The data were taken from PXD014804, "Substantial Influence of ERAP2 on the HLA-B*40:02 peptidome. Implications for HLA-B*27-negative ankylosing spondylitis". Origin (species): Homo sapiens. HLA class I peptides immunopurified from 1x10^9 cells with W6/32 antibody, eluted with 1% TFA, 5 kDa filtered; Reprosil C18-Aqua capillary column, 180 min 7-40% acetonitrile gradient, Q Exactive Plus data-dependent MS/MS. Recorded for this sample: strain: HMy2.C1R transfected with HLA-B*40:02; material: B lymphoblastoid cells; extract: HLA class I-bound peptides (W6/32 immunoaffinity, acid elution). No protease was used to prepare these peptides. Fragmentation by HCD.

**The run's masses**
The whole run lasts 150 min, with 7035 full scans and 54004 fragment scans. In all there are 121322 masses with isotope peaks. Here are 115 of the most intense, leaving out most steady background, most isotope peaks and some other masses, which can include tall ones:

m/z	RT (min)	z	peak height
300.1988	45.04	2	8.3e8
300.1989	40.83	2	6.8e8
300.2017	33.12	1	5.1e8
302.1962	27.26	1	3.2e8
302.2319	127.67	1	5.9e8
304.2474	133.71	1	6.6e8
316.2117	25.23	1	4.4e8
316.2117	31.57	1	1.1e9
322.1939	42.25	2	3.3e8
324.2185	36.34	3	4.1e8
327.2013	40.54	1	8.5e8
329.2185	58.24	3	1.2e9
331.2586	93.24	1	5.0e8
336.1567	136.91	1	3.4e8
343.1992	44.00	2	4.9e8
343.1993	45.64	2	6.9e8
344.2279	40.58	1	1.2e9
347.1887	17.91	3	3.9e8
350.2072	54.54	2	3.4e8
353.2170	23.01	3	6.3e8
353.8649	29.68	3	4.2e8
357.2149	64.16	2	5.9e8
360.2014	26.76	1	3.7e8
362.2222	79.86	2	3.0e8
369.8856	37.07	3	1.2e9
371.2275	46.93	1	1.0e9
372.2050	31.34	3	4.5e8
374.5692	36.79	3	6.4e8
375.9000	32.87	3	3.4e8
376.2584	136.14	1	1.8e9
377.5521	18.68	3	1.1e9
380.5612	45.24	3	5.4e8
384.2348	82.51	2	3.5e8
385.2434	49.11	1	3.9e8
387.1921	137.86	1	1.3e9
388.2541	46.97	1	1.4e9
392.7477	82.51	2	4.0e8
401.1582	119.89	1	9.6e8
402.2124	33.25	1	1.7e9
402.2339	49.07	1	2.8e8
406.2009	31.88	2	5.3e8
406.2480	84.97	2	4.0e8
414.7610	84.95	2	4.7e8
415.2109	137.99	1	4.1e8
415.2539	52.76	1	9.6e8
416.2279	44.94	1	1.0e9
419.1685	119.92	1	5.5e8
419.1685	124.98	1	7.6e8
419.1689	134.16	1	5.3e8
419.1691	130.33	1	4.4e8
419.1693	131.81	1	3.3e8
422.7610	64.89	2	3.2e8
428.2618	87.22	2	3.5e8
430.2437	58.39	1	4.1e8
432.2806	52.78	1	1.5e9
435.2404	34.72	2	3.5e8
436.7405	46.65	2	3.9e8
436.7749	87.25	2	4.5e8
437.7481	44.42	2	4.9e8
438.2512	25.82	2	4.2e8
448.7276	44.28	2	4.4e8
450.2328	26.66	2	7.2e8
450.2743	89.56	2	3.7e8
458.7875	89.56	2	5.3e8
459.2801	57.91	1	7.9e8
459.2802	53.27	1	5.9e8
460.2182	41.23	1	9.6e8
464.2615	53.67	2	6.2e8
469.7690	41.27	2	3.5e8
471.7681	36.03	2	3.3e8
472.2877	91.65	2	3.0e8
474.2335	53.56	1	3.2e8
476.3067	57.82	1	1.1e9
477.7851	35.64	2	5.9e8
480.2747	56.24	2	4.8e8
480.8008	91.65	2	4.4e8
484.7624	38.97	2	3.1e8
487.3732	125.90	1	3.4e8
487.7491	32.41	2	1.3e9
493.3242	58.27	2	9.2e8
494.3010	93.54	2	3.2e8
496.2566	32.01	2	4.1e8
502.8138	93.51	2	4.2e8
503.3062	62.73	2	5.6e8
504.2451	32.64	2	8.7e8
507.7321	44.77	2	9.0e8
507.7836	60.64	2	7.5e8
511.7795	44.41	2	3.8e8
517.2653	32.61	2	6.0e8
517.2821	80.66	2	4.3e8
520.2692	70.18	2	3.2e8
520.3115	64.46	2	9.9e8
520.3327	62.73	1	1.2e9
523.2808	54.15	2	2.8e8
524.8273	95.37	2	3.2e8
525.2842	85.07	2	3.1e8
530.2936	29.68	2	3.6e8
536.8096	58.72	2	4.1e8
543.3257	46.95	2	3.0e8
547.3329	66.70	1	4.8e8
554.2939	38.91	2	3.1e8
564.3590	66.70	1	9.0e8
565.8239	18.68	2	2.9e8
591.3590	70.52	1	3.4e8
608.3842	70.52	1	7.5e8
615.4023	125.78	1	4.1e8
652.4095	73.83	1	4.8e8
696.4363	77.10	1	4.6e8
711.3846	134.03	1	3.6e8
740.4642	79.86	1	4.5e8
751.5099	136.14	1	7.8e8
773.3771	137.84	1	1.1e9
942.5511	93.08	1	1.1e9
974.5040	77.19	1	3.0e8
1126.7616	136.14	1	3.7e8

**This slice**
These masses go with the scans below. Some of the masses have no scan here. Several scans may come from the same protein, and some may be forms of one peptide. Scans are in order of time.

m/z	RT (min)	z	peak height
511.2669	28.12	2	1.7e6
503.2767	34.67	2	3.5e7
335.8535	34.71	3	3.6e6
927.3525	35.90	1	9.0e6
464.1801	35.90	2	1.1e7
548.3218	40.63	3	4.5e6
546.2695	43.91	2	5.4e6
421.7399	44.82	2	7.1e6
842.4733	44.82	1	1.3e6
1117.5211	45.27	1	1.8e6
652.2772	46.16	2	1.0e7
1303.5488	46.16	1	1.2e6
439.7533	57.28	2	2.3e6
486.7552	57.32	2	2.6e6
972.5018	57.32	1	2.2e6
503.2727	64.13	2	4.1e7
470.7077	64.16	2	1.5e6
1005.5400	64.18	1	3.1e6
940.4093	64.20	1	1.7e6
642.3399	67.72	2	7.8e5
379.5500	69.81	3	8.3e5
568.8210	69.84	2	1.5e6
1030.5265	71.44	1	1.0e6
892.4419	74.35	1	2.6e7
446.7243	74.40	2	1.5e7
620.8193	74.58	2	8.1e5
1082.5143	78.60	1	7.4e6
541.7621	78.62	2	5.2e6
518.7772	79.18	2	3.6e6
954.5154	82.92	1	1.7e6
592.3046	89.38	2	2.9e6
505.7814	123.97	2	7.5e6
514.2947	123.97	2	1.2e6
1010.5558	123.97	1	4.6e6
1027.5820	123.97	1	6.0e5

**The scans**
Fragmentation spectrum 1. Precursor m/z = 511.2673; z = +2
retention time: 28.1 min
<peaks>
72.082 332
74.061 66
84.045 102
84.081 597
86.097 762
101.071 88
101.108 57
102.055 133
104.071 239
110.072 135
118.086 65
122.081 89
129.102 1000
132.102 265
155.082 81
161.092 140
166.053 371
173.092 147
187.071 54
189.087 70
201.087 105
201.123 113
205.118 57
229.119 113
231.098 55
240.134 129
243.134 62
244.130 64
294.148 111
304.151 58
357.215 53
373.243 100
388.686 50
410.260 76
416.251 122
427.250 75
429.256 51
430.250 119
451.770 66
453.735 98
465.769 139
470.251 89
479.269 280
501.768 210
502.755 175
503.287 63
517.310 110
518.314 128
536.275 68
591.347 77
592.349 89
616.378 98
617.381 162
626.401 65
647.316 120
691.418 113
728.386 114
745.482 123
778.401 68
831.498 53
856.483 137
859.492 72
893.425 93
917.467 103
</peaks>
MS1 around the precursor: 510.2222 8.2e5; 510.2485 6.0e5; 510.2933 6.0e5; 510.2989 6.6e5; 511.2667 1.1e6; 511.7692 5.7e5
Putative IDs: {"KDIELEKM[Oxidation]": "very high"}
Ions assigned: imm L/I (86.097), imm K-NH3 (84.081), y1 (166.053), p-CH4SO^2 (479.269), p-NH3^2 (502.755), b7 (856.483), imm E (102.055), b6 (728.386), y2 (294.148), imm E-H2O (84.045), y7 (893.425), y6 (778.401), y4 (536.275), b2 (244.130), a1 (101.108), b3 (357.215)

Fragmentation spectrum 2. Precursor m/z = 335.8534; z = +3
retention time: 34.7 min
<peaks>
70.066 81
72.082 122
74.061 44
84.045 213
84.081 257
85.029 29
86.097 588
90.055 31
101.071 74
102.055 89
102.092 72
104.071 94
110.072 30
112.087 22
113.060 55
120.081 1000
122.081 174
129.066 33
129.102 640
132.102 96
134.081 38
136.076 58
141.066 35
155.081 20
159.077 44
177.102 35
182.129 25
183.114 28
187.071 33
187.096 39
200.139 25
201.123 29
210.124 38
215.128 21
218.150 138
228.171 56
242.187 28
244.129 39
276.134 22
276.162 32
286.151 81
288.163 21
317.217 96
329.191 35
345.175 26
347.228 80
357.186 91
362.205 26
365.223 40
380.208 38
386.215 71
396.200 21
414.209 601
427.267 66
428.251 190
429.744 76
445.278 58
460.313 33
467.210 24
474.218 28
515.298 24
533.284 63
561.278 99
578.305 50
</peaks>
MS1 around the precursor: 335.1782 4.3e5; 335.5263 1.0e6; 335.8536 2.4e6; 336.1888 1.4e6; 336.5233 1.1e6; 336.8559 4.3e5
Putative IDs: {"REAGFQVKA": "very high"}
Ions assigned: imm F (120.081), b4 (414.209), imm K-NH3 (84.081), imm E-H2O (84.045), y4-NH3 (428.251), y2 (218.150), imm V (72.082), b5 (561.278), y3 (317.217), b3 (357.186), imm E (102.055), b2 (286.151), imm Q (101.071), a4 (386.215), y4-H2O (427.267), a5 (533.284), y4 (445.278), internal VK (228.171), a3 (329.191), internal AG (129.066), y1 (90.055), y2-NH3 (201.123), b6^2 (345.175), y2-H2O (200.139), imm R-NH3 (112.087), internal FQ (276.134), b4-H2O (396.200), y5-NH3^2 (288.163)

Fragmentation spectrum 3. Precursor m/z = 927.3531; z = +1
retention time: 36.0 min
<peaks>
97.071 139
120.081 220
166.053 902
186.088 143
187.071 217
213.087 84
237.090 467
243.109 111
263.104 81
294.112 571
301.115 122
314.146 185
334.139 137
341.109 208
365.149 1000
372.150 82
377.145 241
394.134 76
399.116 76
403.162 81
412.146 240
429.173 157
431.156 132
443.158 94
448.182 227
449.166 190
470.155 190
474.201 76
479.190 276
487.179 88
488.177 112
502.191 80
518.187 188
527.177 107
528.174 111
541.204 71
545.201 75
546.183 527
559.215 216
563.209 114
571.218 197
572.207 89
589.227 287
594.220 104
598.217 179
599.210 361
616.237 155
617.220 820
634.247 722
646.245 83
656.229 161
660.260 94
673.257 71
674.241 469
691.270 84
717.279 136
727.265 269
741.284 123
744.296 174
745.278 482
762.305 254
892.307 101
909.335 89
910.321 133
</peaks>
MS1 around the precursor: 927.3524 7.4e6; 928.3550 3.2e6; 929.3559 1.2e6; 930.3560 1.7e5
Putative IDs: {"GEFDNAGAM[Oxidation]": "very high"}
Ions assigned: y4 (365.149), y1 (166.053), b6-NH3 (617.220), b6 (634.247), y3 (294.112), b5-NH3 (546.183), b8-NH3 (745.278), b7-NH3 (674.241), y2 (237.090), y5 (479.190), b8 (762.305), internal FDN (377.145), internal FDNA (448.182), imm F (120.081), b2 (187.071), b4 (449.166), internal NAGA (314.146), b8-H2O (744.296), b6-H2O (616.237), internal NA (186.088), b3 (334.139), p-NH3 (910.321), b4-H2O (431.156), y7 (741.284), internal DNA (301.115), b5 (563.209), internal NAG (243.109), y6 (594.220), p-H2O (909.335), b7 (691.270), internal FD (263.104), b5-H2O (545.201), b7-H2O (673.257)

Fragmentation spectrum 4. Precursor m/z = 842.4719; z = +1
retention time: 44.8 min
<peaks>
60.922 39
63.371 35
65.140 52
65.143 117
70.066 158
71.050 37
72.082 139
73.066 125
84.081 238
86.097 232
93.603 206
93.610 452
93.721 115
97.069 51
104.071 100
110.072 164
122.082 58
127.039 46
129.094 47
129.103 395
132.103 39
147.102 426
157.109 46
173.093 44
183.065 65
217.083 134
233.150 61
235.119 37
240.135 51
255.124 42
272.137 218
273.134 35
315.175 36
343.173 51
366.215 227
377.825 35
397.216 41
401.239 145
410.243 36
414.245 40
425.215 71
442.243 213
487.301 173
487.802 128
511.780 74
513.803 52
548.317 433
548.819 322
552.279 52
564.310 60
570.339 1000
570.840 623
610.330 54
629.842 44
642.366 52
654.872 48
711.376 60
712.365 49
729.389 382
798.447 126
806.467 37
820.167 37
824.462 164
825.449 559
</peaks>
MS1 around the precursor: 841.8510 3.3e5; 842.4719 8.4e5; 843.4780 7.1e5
Putative IDs: {"RDAVPATL": "very high"}
Ions assigned: p-NH3 (825.449), imm L/I (86.097), b2 (272.137), b4 (442.243), p-H2O (824.462), imm P (70.066), y4 (401.239), imm V (72.082), b4-NH3 (425.215), y2 (233.150), b7 (711.376), b6 (610.330), b3 (343.173), a4 (414.245), y1 (132.103), a3 (315.175)

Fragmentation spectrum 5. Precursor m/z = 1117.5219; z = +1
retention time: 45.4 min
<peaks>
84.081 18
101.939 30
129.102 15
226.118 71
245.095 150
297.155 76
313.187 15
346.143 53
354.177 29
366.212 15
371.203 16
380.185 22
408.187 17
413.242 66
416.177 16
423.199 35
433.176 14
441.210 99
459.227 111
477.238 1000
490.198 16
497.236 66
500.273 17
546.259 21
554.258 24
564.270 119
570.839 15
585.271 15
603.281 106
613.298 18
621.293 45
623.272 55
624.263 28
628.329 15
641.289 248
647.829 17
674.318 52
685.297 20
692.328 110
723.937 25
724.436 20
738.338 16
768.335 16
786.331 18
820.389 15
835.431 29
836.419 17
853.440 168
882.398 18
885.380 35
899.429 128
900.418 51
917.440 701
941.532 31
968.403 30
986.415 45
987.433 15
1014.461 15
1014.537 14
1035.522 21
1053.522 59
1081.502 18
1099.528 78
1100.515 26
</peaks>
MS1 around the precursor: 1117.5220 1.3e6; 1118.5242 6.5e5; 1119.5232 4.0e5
Putative IDs: {"AEPQAGSPM[Oxidation]TL": "very high"}
Ions assigned: y4 (477.238), y9 (917.440), b7 (641.289), y9-CH4SO (853.440), internal PM[Oxidation] (245.095), y9-H2O (899.429), y5 (564.270), y4-H2O (459.227), y7 (692.328), y6-H2O (603.281), internal PQAGS (441.210), internal PQA (297.155), internal PQ (226.118), y4-CH4SO (413.242), b5 (497.236), p-CH4SO (1053.522), internal PM[Oxidation]T (346.143), y7-H2O (674.318), y9-NH3 (900.418), y6 (621.293), b9 (885.380), internal PQAG (354.177), b7-NH3 (624.263), b6 (554.258), y3 (380.185), y5-H2O (546.259), a7 (613.298), y5-CH4SO (500.273), b8 (738.338), y7-CH4SO (628.329), y8 (820.389), internal SPM[Oxidation]T (433.176)

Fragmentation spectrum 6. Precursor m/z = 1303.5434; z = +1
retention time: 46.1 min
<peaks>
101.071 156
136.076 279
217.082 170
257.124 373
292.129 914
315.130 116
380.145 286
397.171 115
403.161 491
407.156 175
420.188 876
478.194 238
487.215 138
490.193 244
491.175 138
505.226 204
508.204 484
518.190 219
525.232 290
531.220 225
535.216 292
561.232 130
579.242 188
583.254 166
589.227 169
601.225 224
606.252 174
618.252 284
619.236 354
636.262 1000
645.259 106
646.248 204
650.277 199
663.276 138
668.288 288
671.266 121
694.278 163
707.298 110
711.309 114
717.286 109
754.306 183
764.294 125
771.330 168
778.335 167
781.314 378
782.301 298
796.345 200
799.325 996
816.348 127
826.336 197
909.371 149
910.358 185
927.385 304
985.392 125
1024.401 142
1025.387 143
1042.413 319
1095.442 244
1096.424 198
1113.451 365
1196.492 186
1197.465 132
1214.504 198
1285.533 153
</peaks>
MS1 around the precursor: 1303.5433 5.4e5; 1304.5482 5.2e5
Putative IDs: {"SEYQQYQDATA": "very high"}
Ions assigned: b5 (636.262), b6 (799.325), internal YQ (292.129), internal YQQ (420.188), b4 (508.204), b6-H2O (781.314), internal QQ (257.124), b9 (1113.451), b5-NH3 (619.236), b8 (1042.413), b7 (927.385), b6-NH3 (782.301), internal QYQD (535.216), y6 (668.288), b3 (380.145), b5-H2O (618.252), imm Y (136.076), b9-H2O (1095.442), internal YQDA (478.194), y5 (505.226), y7 (796.345), y6-H2O (650.277), b9-NH3 (1096.424), b10 (1214.504), b10-H2O (1196.492), b7-NH3 (910.358), internal YQD (407.156), b2 (217.082), a6 (771.330), y7-H2O (778.335), internal YQQY (583.254), imm Q (101.071), p-H2O (1285.533), b7-H2O (909.371), b8-NH3 (1025.387), b8-H2O (1024.401), y5-H2O (487.215), b10-NH3 (1197.465), internal QDA (315.130)

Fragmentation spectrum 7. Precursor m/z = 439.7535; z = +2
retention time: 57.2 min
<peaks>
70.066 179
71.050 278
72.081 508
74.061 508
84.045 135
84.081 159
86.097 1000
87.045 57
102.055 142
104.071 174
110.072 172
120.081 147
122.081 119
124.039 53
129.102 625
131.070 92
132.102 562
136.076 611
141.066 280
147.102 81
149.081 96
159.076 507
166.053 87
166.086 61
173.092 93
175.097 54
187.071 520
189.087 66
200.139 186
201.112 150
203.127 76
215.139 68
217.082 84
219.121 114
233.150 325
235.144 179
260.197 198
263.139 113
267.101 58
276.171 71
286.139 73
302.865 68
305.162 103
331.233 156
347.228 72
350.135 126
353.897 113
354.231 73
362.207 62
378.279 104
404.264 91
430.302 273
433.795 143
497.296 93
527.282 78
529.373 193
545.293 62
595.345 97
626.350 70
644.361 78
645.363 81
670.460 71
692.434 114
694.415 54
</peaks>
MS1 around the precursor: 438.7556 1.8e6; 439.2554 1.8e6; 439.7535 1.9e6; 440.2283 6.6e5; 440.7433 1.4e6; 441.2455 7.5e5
Putative IDs: {"GEYVVAKL": "very high"}
Ions assigned: imm L/I (86.097), imm Y (136.076), y1 (132.102), b2 (187.071), imm V (72.081), a2 (159.076), y4 (430.302), y2 (260.197), y5 (529.373), internal AK (200.139), internal YV-CO (235.144), imm K-NH3 (84.081), y3 (331.233), imm E (102.055), imm E-H2O (84.045), b3 (350.135), y6 (692.434), internal YV (263.139), internal YVV (362.207)

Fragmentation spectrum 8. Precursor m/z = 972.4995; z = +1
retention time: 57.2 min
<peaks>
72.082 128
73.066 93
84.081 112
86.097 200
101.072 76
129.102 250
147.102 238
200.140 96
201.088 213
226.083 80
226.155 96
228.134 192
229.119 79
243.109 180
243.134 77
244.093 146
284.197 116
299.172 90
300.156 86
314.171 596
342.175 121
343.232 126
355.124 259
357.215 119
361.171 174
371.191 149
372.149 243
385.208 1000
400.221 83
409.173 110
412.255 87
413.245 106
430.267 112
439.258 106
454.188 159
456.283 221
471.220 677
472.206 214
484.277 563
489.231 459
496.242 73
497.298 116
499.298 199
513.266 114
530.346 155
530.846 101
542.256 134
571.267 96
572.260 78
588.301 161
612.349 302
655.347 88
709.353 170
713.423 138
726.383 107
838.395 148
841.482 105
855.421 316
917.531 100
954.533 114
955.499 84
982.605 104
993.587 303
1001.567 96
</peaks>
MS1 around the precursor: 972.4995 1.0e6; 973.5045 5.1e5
Putative IDs: {"AELAVQNEV": "very high"}
Ions assigned: b4 (385.208), y4-H2O (471.220), b3 (314.171), b5 (484.277), y4 (489.231), b8 (855.421), internal QNE (372.149), a5 (456.283), y4-NH3 (472.206), b2 (201.088), imm L/I (86.097), internal VQ (228.134), internal QN (243.109), y3 (361.171), b7-NH3 (709.353), y5 (588.301), b8-NH3 (838.395), internal NE (244.093), imm V (72.082), internal VQN (342.175), a4 (357.215), internal LAV (284.197), b7 (726.383), internal VQ-CO (200.140), y5-NH3 (571.267), internal AVQ (299.172), internal LAVQ (412.255), internal NE-H2O (226.083), y2-H2O (229.119), internal EL (243.134), imm Q (101.072)

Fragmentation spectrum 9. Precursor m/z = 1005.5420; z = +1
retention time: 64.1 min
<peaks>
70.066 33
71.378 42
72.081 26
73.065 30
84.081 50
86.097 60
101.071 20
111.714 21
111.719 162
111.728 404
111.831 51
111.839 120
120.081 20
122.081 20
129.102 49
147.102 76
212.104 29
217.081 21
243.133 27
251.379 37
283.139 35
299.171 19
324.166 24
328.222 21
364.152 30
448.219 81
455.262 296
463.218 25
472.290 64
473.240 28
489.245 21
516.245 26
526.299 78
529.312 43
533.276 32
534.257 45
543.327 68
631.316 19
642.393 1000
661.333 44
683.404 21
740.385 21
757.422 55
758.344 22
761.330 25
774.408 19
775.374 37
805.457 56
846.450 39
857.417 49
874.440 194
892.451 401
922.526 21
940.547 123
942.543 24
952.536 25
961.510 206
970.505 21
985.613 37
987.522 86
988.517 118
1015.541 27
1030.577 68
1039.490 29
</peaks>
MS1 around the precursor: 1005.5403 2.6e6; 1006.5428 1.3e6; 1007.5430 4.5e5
Putative IDs: {"TFDVAPSRL": "very high"}
Ions assigned: y6 (642.393), y4-NH3 (455.262), b8 (874.440), p-NH3 (988.517), p-H2O (987.522), y5-NH3 (526.299), y5 (543.327), y4 (472.290), imm L/I (86.097), y7 (757.422), b8-NH3 (857.417), b5 (534.257), a8 (846.450), imm P (70.066), b3 (364.152), imm V (72.081), b5-H2O (516.245), b4 (463.218), imm F (120.081), b6 (631.316)

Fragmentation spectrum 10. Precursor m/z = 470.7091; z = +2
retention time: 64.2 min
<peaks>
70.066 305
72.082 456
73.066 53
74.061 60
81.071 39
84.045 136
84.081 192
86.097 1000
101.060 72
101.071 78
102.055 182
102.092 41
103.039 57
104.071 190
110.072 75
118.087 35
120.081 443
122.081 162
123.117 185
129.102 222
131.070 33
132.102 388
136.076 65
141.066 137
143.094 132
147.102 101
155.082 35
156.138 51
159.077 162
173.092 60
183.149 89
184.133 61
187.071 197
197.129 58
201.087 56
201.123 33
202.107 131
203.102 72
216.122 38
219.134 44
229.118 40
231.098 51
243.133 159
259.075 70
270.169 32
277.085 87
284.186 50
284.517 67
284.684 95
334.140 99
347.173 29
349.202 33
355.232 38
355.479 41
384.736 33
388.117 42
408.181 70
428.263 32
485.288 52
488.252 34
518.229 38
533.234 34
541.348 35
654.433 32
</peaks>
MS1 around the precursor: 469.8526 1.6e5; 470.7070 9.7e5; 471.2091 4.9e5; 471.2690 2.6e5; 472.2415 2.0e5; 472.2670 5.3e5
Putative IDs: {"ADFAQM[Oxidation]EL": "high"}
Ions assigned: imm L/I (86.097), imm F (120.081), y1 (132.102), b2 (187.071), imm E (102.055), a2 (159.077), y2-H2O (243.133), imm E-H2O (84.045), b3 (334.140), imm Q (101.071), y3 (408.181), y4-H2O (518.229), b5 (533.234), internal FAQ (347.173)

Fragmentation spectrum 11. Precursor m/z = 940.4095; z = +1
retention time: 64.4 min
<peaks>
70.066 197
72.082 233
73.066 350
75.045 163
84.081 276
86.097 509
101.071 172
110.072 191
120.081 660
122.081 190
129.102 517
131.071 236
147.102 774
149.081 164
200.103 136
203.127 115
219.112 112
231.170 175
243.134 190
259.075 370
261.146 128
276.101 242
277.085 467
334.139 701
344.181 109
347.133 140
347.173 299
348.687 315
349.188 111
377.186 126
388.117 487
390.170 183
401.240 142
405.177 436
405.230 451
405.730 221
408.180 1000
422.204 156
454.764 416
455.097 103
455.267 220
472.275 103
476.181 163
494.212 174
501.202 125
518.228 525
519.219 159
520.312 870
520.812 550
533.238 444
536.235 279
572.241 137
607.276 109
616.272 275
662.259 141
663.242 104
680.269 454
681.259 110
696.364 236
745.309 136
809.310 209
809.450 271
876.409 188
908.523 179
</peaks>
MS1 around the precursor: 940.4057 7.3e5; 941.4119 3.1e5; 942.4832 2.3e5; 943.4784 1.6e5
The same neutral mass as scan 10, at another charge and at about the same time. The peaks in common include scan 10's b3, b5 and y3.
Putative IDs: {"ADFAQM[Oxidation]EL": "very high"}
Ions assigned: y3 (408.180), b3 (334.139), imm F (120.081), y4-H2O (518.228), imm L/I (86.097), b6 (680.269), b5 (533.238), b4 (405.177), internal FAQ (347.173), y4 (536.235), b6-CH4SO (616.272), b7 (809.310), y2-H2O (243.134), p-CH4SO (876.409), y3-H2O (390.170), imm Q (101.071), internal AQM[Oxidation]E (476.181), y4-NH3 (519.219), b6-H2O (662.259), y2 (261.146), y3-CH4SO (344.181), y5 (607.276), b6-NH3 (663.242)

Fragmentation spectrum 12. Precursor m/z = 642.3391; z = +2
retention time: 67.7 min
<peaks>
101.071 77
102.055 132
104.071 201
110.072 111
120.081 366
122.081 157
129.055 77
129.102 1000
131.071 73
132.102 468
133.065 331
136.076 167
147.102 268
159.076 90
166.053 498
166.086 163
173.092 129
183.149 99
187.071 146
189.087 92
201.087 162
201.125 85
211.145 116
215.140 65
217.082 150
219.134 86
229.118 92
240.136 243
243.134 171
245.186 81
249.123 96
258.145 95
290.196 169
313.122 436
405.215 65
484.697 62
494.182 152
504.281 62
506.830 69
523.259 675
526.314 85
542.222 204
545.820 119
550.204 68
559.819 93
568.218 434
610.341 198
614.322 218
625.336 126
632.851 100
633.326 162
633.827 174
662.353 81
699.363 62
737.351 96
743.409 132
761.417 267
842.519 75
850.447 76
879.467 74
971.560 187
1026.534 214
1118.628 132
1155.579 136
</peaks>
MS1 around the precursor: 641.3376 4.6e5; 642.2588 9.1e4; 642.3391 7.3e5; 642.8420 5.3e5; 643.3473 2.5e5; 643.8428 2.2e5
Putative IDs: {"KEFEKVPLFM[Oxidation]": "very high"}
Ions assigned: y4 (523.259), y1 (166.053), y2 (313.122), imm F (120.081), b6 (761.417), b2-H2O (240.136), y8 (1026.534), p-CH4SO^2 (610.341), b8 (971.560), p-NH3^2 (633.827), y9 (1155.579), b6-H2O (743.409), b9 (1118.628), imm E (102.055), y2-CH4SO (249.123), b2 (258.145), b9^2 (559.819), b5 (662.353), y7 (879.467), b3 (405.215), internal FEKV (504.281)

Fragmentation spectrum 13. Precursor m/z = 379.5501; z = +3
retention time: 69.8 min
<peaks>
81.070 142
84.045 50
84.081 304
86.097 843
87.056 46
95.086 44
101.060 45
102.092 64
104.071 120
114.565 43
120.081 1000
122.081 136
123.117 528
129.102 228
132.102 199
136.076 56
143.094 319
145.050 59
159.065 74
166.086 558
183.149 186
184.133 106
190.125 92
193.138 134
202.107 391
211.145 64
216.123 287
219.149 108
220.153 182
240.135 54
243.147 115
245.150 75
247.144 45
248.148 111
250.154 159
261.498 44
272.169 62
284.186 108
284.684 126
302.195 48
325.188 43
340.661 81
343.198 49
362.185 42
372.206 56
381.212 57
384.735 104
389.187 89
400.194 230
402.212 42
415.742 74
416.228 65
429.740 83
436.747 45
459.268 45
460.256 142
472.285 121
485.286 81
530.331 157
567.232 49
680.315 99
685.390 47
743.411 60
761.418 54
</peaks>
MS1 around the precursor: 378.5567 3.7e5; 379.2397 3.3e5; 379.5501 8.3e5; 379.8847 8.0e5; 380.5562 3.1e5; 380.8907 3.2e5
Putative IDs: {"KEFEKVPLF": "very high"}
Ions assigned: imm F (120.081), imm L/I (86.097), y1 (166.086), imm K-NH3 (84.081), b7^2 (429.740), b6-H2O (743.411), b6^2 (381.212), b6-H2O^2 (372.206), b6 (761.418), b2-H2O (240.135), imm E-H2O (84.045), y5^2 (302.195)

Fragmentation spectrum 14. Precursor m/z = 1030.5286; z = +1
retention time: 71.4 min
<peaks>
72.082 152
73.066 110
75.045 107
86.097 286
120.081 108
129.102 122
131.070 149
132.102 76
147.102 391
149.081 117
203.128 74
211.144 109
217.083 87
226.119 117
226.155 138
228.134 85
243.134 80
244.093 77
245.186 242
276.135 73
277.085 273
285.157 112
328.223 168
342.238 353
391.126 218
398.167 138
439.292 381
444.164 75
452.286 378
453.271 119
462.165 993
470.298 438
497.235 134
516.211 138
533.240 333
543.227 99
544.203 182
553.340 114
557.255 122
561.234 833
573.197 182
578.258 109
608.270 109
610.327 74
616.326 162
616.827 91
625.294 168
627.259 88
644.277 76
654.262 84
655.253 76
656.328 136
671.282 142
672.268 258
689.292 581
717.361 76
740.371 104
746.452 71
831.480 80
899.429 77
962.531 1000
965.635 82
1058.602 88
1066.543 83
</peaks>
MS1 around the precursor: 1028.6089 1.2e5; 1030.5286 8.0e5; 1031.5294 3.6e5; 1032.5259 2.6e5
Putative IDs: {"M[Oxidation]ENAVQPLL": "very high"}
Ions assigned: b4 (462.165), b5 (561.234), b6 (689.292), y4 (470.298), y4-H2O (452.286), y3 (342.238), a5 (533.240), imm L/I (86.097), b2 (277.085), b6-NH3 (672.268), y2 (245.186), b3 (391.126), b5-NH3 (544.203), b6-CH4SO (625.294), imm V (72.082), b6-H2O (671.282), b4-CH4SO (398.167), b5-CH4SO (497.235), y4-NH3 (453.271), internal QP (226.119), internal NAV (285.157), internal PL (211.144), b5-H2O (543.227), internal VQ (228.134), b8 (899.429), internal EN (244.093), y1 (132.102)

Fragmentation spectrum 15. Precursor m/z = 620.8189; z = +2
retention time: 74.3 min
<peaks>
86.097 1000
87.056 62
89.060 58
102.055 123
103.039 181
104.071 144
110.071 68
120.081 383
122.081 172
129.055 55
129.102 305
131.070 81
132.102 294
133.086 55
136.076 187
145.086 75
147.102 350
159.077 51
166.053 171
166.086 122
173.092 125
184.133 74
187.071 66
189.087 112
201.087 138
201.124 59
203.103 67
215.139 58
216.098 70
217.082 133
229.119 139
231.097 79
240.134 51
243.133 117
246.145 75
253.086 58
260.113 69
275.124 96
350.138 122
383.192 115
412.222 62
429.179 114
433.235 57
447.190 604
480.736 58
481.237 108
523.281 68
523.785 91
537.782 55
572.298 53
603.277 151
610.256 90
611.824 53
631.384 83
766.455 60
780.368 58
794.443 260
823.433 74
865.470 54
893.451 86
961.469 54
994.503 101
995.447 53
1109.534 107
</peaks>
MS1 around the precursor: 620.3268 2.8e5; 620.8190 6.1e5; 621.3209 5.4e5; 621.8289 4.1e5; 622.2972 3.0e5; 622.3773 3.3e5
Putative IDs: {"KELLFYPPSM[Oxidation]": "very high"}
Ions assigned: imm L/I (86.097), y4 (447.190), imm F (120.081), b6 (794.443), imm Y (136.076), y1 (166.053), imm E (102.055), y3 (350.138), y4-CH4SO (383.192), y4-H2O (429.179), y2-CH4SO (189.087), y5 (610.256), b5 (631.384), a6 (766.455), y2 (253.086), b2-H2O (240.134)

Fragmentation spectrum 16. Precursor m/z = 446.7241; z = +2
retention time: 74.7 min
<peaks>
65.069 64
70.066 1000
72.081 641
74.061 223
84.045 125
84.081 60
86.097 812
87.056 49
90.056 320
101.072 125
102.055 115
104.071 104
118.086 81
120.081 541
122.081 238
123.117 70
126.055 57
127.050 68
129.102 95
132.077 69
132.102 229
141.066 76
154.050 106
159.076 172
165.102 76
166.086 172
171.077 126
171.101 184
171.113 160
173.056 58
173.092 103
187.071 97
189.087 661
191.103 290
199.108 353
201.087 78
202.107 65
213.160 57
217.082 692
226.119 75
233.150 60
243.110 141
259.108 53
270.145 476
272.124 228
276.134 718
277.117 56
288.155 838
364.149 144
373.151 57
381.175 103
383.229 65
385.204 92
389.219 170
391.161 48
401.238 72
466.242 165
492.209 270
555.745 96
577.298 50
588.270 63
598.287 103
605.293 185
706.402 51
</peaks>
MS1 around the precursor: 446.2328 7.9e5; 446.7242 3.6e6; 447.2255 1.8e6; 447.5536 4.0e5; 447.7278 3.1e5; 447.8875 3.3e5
Putative IDs: {"SEFQIPTA": "very high"}
Ions assigned: imm P (70.066), y3 (288.155), imm L/I (86.097), internal FQ (276.134), b2 (217.082), a2 (189.087), imm F (120.081), y3-H2O (270.145), internal PT (199.108), y1 (90.056), y2 (191.103), b4 (492.209), imm T (74.061), b5 (605.293), internal FQI (389.219), internal PT-CO (171.113), b3 (364.149), imm E-H2O (84.045), imm Q (101.072), imm E (102.055), y2-H2O (173.092), y4 (401.238), y4-H2O (383.229), b5-NH3 (588.270), internal EF (277.117), internal EF-H2O (259.108), a5 (577.298)

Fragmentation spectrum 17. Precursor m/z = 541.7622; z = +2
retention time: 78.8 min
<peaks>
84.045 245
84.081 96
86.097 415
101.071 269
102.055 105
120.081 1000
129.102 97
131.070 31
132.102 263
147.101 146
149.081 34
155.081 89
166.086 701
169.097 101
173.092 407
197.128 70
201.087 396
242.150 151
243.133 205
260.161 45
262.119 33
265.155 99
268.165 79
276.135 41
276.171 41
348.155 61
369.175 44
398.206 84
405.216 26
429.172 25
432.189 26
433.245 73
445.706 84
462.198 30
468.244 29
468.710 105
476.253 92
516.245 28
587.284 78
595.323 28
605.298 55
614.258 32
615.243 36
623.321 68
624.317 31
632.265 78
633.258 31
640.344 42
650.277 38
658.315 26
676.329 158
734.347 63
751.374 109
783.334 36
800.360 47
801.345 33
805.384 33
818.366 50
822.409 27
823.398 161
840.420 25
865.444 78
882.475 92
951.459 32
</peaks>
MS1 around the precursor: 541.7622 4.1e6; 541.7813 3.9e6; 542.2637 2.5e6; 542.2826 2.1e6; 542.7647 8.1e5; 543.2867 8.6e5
Putative IDs: {"AEFNSTPAVF": "very high"}
Ions assigned: imm F (120.081), y1 (166.086), a2 (173.092), b2 (201.087), imm E-H2O (84.045), imm E (102.055), internal PA (169.097), y2 (265.155), internal PAV (268.165), b6-H2O (632.265), y4 (433.245), b3 (348.155), b8 (818.366), b8-H2O (800.360), b6 (650.277), b8-NH3 (801.345), internal FN (262.119), b4 (462.198)
Further peaks fit a co-eluting peptide: AEFKEAFQL (2+), giving y1 (132.102), y2 (260.161), b4 (476.253), b6 (676.329), b7 (823.398), y7 (882.475), b8 (951.459)

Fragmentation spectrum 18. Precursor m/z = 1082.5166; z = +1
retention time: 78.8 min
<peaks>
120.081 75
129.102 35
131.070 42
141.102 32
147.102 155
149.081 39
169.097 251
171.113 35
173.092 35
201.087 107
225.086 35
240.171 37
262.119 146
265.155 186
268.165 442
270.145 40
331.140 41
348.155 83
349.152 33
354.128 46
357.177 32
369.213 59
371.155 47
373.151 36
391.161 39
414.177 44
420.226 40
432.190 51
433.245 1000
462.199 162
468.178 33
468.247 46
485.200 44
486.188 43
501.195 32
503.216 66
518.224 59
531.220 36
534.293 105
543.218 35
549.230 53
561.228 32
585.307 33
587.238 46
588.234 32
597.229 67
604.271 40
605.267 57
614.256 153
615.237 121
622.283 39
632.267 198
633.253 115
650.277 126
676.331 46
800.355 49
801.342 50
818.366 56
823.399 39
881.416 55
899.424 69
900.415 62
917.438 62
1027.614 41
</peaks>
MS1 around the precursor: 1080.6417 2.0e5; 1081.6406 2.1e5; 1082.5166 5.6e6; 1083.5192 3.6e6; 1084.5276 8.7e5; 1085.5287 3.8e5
The same neutral mass as scan 17, in a different charge state and at about the same time. The peaks in common include that scan's b2, b3, b4, b6, b8, y2 and y4.
Putative IDs: {"AEFNSTPAVF": "very high"}
Ions assigned: y4 (433.245), internal PAV (268.165), internal PA (169.097), b6-H2O (632.267), y2 (265.155), b4 (462.199), internal FN (262.119), b6 (650.277), b6-NH3 (633.253), b2 (201.087), y5 (534.293), b3 (348.155), imm F (120.081), b9-H2O (899.424), b9-NH3 (900.415), b9 (917.438), internal TPAV (369.213), b8 (818.366), b5 (549.230), b8-NH3 (801.342), b8-H2O (800.355), internal FNS-H2O (331.140), internal TPA (270.145), a6 (622.283), internal EFN (391.161), internal EFN-H2O (373.151), b5-H2O (531.220), internal AV (171.113), a2 (173.092), internal FNS (349.152), internal STPA (357.177), internal PA-CO (141.102)

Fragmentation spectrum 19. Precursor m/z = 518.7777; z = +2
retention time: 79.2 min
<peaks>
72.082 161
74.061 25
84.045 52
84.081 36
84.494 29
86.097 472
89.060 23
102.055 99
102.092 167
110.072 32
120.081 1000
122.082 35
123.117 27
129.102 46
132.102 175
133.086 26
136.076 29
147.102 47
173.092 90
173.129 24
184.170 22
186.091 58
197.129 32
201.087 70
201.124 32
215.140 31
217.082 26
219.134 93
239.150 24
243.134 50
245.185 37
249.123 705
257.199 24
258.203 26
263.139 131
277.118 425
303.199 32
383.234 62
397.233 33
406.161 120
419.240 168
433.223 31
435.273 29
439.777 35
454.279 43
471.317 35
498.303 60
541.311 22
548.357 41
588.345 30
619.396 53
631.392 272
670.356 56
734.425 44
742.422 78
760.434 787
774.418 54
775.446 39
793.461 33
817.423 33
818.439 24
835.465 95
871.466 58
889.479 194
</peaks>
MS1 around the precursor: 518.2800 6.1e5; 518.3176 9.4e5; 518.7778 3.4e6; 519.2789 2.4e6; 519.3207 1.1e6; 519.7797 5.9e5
Putative IDs: {"FEELVRPF": "very high"}
Ions assigned: imm F (120.081), y6 (760.434), a2 (249.123), imm L/I (86.097), b2 (277.118), y5 (631.392), y7 (889.479), y3 (419.240), imm V (72.082), y2 (263.139), b3 (406.161), imm E (102.055), y6-H2O (742.422), internal ELVR (498.303), b7 (871.466), b6 (774.418), imm E-H2O (84.045), internal EL (243.134), internal EL-CO (215.140)
Further peaks fit a co-eluting peptide: AETDAIRFL (2+), giving y1 (132.102), b2 (201.087), y3 (435.273), y4 (548.357), y5 (619.396), y7 (835.465)

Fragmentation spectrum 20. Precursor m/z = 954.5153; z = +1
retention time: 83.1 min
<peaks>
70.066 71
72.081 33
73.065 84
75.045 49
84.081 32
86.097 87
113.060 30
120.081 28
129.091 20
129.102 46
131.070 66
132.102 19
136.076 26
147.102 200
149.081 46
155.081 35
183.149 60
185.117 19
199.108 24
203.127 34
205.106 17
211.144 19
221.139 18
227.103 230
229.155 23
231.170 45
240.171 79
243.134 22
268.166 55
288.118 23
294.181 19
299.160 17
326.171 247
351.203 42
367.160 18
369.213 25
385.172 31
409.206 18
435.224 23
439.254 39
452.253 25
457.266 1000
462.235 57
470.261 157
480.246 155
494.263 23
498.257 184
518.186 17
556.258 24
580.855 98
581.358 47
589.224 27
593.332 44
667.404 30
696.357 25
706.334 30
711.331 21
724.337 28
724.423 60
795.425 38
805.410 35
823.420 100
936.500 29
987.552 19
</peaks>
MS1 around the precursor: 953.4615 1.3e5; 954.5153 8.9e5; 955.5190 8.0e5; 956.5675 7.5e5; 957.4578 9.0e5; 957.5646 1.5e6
Putative IDs: {"TEGPIPEVL": "very high"}
Ions assigned: y4 (457.266), internal PEV (326.171), internal PE (227.103), b5 (498.257), a5 (470.261), b5-H2O (480.246), b8 (823.420), imm L/I (86.097), imm P (70.066), internal PI-CO (183.149), y7 (724.423), internal GPI (268.166), y2 (231.170), y4-H2O (439.254), a8 (795.425), b8-H2O (805.410), internal GP (155.081), imm V (72.081), b4 (385.172), b7-H2O (706.334), y6 (667.404), p-H2O (936.500), internal PE-CO (199.108), b3 (288.118), internal PI (211.144), y1 (132.102), b4-H2O (367.160)

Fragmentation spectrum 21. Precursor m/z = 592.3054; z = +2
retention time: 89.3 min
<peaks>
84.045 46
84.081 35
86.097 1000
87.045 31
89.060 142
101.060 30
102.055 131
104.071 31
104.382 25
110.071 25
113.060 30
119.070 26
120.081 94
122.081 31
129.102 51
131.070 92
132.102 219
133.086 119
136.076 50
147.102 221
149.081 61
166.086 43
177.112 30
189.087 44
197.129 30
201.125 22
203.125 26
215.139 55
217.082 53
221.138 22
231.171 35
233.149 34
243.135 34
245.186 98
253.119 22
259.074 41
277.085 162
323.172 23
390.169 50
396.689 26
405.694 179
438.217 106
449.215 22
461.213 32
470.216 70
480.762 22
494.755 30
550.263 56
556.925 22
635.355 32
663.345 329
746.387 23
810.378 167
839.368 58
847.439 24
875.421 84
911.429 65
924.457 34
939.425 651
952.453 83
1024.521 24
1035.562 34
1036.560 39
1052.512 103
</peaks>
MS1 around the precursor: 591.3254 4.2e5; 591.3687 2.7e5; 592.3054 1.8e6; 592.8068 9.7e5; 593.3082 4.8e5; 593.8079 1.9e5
Putative IDs: {"REYTLM[Oxidation]ELL": "very high"}
Ions assigned: imm L/I (86.097), b7 (939.425), b5 (663.345), y1 (132.102), b6^2 (405.694), b6 (810.378), internal M[Oxidation]E (277.085), imm E (102.055), b8 (1052.512), y2 (245.186), b7-CH4SO (875.421), b7^2 (470.216), a7 (911.429), b4 (550.263), internal TL (215.139), imm Y (136.076), internal LM[Oxidation]E (390.169), imm E-H2O (84.045), internal M[Oxidation]E-H2O (259.074), internal EL (243.135), a5 (635.355), b7-H2O^2 (461.213), internal TL-H2O (197.129), b6-H2O^2 (396.689), b5-H2O^2 (323.172), b6-CH4SO (746.387), b3 (449.215)

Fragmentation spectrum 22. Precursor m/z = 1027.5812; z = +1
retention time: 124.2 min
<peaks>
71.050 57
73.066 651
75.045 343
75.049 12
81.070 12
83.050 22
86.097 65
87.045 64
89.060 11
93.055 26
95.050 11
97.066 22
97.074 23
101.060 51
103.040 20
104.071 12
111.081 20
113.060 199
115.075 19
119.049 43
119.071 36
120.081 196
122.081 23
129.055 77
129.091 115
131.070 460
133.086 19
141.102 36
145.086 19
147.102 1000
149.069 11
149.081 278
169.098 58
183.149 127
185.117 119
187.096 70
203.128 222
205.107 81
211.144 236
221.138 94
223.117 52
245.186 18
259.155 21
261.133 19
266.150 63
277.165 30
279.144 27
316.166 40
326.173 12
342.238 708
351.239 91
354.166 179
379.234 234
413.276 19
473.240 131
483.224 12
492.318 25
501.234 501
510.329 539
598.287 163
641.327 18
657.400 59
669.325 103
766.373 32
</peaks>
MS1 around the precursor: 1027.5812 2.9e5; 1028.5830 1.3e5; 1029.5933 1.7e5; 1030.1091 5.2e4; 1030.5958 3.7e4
Putative IDs: {"QELFPAPIL": "very high"}
Ions assigned: y3 (342.238), y5 (510.329), b4-NH3 (501.234), internal PAPI (379.234), imm F (120.081), b5-NH3 (598.287), b6-NH3 (669.325), imm L/I (86.097), internal PAP (266.150), y6 (657.400), internal FPA (316.166), b7-NH3 (766.373), y4 (413.276), y2 (245.186)

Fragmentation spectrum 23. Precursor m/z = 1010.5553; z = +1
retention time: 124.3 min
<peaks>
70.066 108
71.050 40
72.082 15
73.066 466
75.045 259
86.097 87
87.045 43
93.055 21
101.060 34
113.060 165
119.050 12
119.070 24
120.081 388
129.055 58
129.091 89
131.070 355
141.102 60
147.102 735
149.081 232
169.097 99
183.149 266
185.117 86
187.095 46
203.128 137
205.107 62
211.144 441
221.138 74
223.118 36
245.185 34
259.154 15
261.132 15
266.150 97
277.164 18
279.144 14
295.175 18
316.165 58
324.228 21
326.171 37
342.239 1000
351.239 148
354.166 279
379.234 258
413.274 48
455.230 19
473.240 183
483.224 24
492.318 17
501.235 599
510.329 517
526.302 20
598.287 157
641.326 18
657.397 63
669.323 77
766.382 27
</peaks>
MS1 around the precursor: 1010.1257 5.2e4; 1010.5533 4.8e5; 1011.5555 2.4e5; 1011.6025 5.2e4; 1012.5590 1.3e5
Relative to scan 22, this peptide measures about 17.03 Da lighter. Recurring here: that scan's y2, y3, y4, y5 and y6.
Putative IDs: {"[Gln->pyro-Glu]-QELFPAPIL": "very high"}
Ions assigned: y3 (342.239), b4 (501.235), y5 (510.329), internal PI (211.144), imm F (120.081), b3 (354.166), internal PI-CO (183.149), internal PAPI (379.234), a4 (473.240), b5 (598.287), imm P (70.066), internal PA (169.097), internal PAP (266.150), imm L/I (86.097), b6 (669.323), y6 (657.397), internal PA-CO (141.102), internal FPA (316.165), y4 (413.274), a3 (326.171), y2 (245.185), b7 (766.382), b4-H2O (483.224), y3-H2O (324.228), a6 (641.326)

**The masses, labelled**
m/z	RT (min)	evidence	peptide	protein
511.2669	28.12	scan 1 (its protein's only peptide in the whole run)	KDIELEKM[Oxidation]	ARFGAP1 (rests on one peptide)
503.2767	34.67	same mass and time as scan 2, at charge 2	REAGFQVKA	FCRLA
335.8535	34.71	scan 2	REAGFQVKA	FCRLA
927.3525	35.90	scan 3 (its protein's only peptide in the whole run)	GEFDNAGAM[Oxidation]	PPP1CA (or a close relative) (rests on one peptide)
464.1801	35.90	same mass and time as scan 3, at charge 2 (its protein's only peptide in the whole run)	GEFDNAGAM[Oxidation]	PPP1CA (or a close relative) (rests on one peptide)
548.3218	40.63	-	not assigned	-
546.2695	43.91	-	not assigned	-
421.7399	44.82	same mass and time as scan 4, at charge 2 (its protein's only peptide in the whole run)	RDAVPATL	RNASEH2C (rests on one peptide)
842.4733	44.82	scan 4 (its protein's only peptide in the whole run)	RDAVPATL	RNASEH2C (rests on one peptide)
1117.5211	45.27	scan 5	AEPQAGSPM[Oxidation]TL	FCRLA
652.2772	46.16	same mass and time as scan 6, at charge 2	SEYQQYQDATA	TUBB3 (or a close relative)
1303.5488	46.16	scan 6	SEYQQYQDATA	TUBB3 (or a close relative)
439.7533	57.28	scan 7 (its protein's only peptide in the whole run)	GEYVVAKL	NDUFS7 (rests on one peptide)
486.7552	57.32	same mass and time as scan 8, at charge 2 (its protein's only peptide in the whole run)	AELAVQNEV	DNAJC17 (rests on one peptide)
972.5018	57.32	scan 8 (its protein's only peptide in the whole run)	AELAVQNEV	DNAJC17 (rests on one peptide)
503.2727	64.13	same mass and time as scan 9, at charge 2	TFDVAPSRL	NOMO2 (or a close relative)
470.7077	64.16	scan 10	ADFAQM[Oxidation]EL	COG5
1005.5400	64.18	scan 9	TFDVAPSRL	NOMO2 (or a close relative)
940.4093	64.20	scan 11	ADFAQM[Oxidation]EL	COG5
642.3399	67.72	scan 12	KEFEKVPLFM[Oxidation]	TTC4
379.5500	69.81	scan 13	KEFEKVPLF	TTC4
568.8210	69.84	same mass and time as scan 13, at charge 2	KEFEKVPLF	TTC4
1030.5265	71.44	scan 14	M[Oxidation]ENAVQPLL	COG5
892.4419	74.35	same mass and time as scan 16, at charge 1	SEFQIPTA	FCRLA
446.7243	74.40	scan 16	SEFQIPTA	FCRLA
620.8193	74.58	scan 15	KELLFYPPSM[Oxidation]	NOMO2 (or a close relative)
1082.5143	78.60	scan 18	AEFNSTPAVF	NRDC
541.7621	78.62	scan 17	AEFNSTPAVF	NRDC
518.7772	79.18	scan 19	FEELVRPF	RAVER1
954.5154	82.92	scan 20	TEGPIPEVL	CTSD
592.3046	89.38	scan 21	REYTLM[Oxidation]ELL	NRDC
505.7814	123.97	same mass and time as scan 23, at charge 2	[Gln->pyro-Glu]-QELFPAPIL	FCRLA
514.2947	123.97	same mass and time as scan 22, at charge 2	QELFPAPIL	FCRLA
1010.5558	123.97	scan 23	[Gln->pyro-Glu]-QELFPAPIL	FCRLA
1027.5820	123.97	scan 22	QELFPAPIL	FCRLA

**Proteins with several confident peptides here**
- Scans 2, 5, 16, 22 and 23: 4 peptides of Fc receptor-like A (FCRLA, Q7L513). These scans cover residues 56-64, 166-174, 180-190 and 223-230 of its 359 residues.
- Scans 9 and 15: 2 peptides of BOS complex subunit NOMO2 (NOMO2, Q5JPE7). These scans cover residues 301-309 and 770-779 of its 1267 residues. Each could also come from a close relative.
- Scans 10, 11 and 14: 2 peptides of Conserved oligomeric Golgi complex subunit 5 (COG5, Q9UP83). These scans cover residues 620-628 and 724-731 of its 860 residues.
- Scans 12 and 13: 2 peptides of Tetratricopeptide repeat protein 4 (TTC4, O95801). These scans cover residues 37-46 of its 387 residues.
- Scans 17, 18 and 21: 2 peptides of Nardilysin (NRDC, O43847). These scans cover residues 782-791 and 932-940 of its 1151 residues.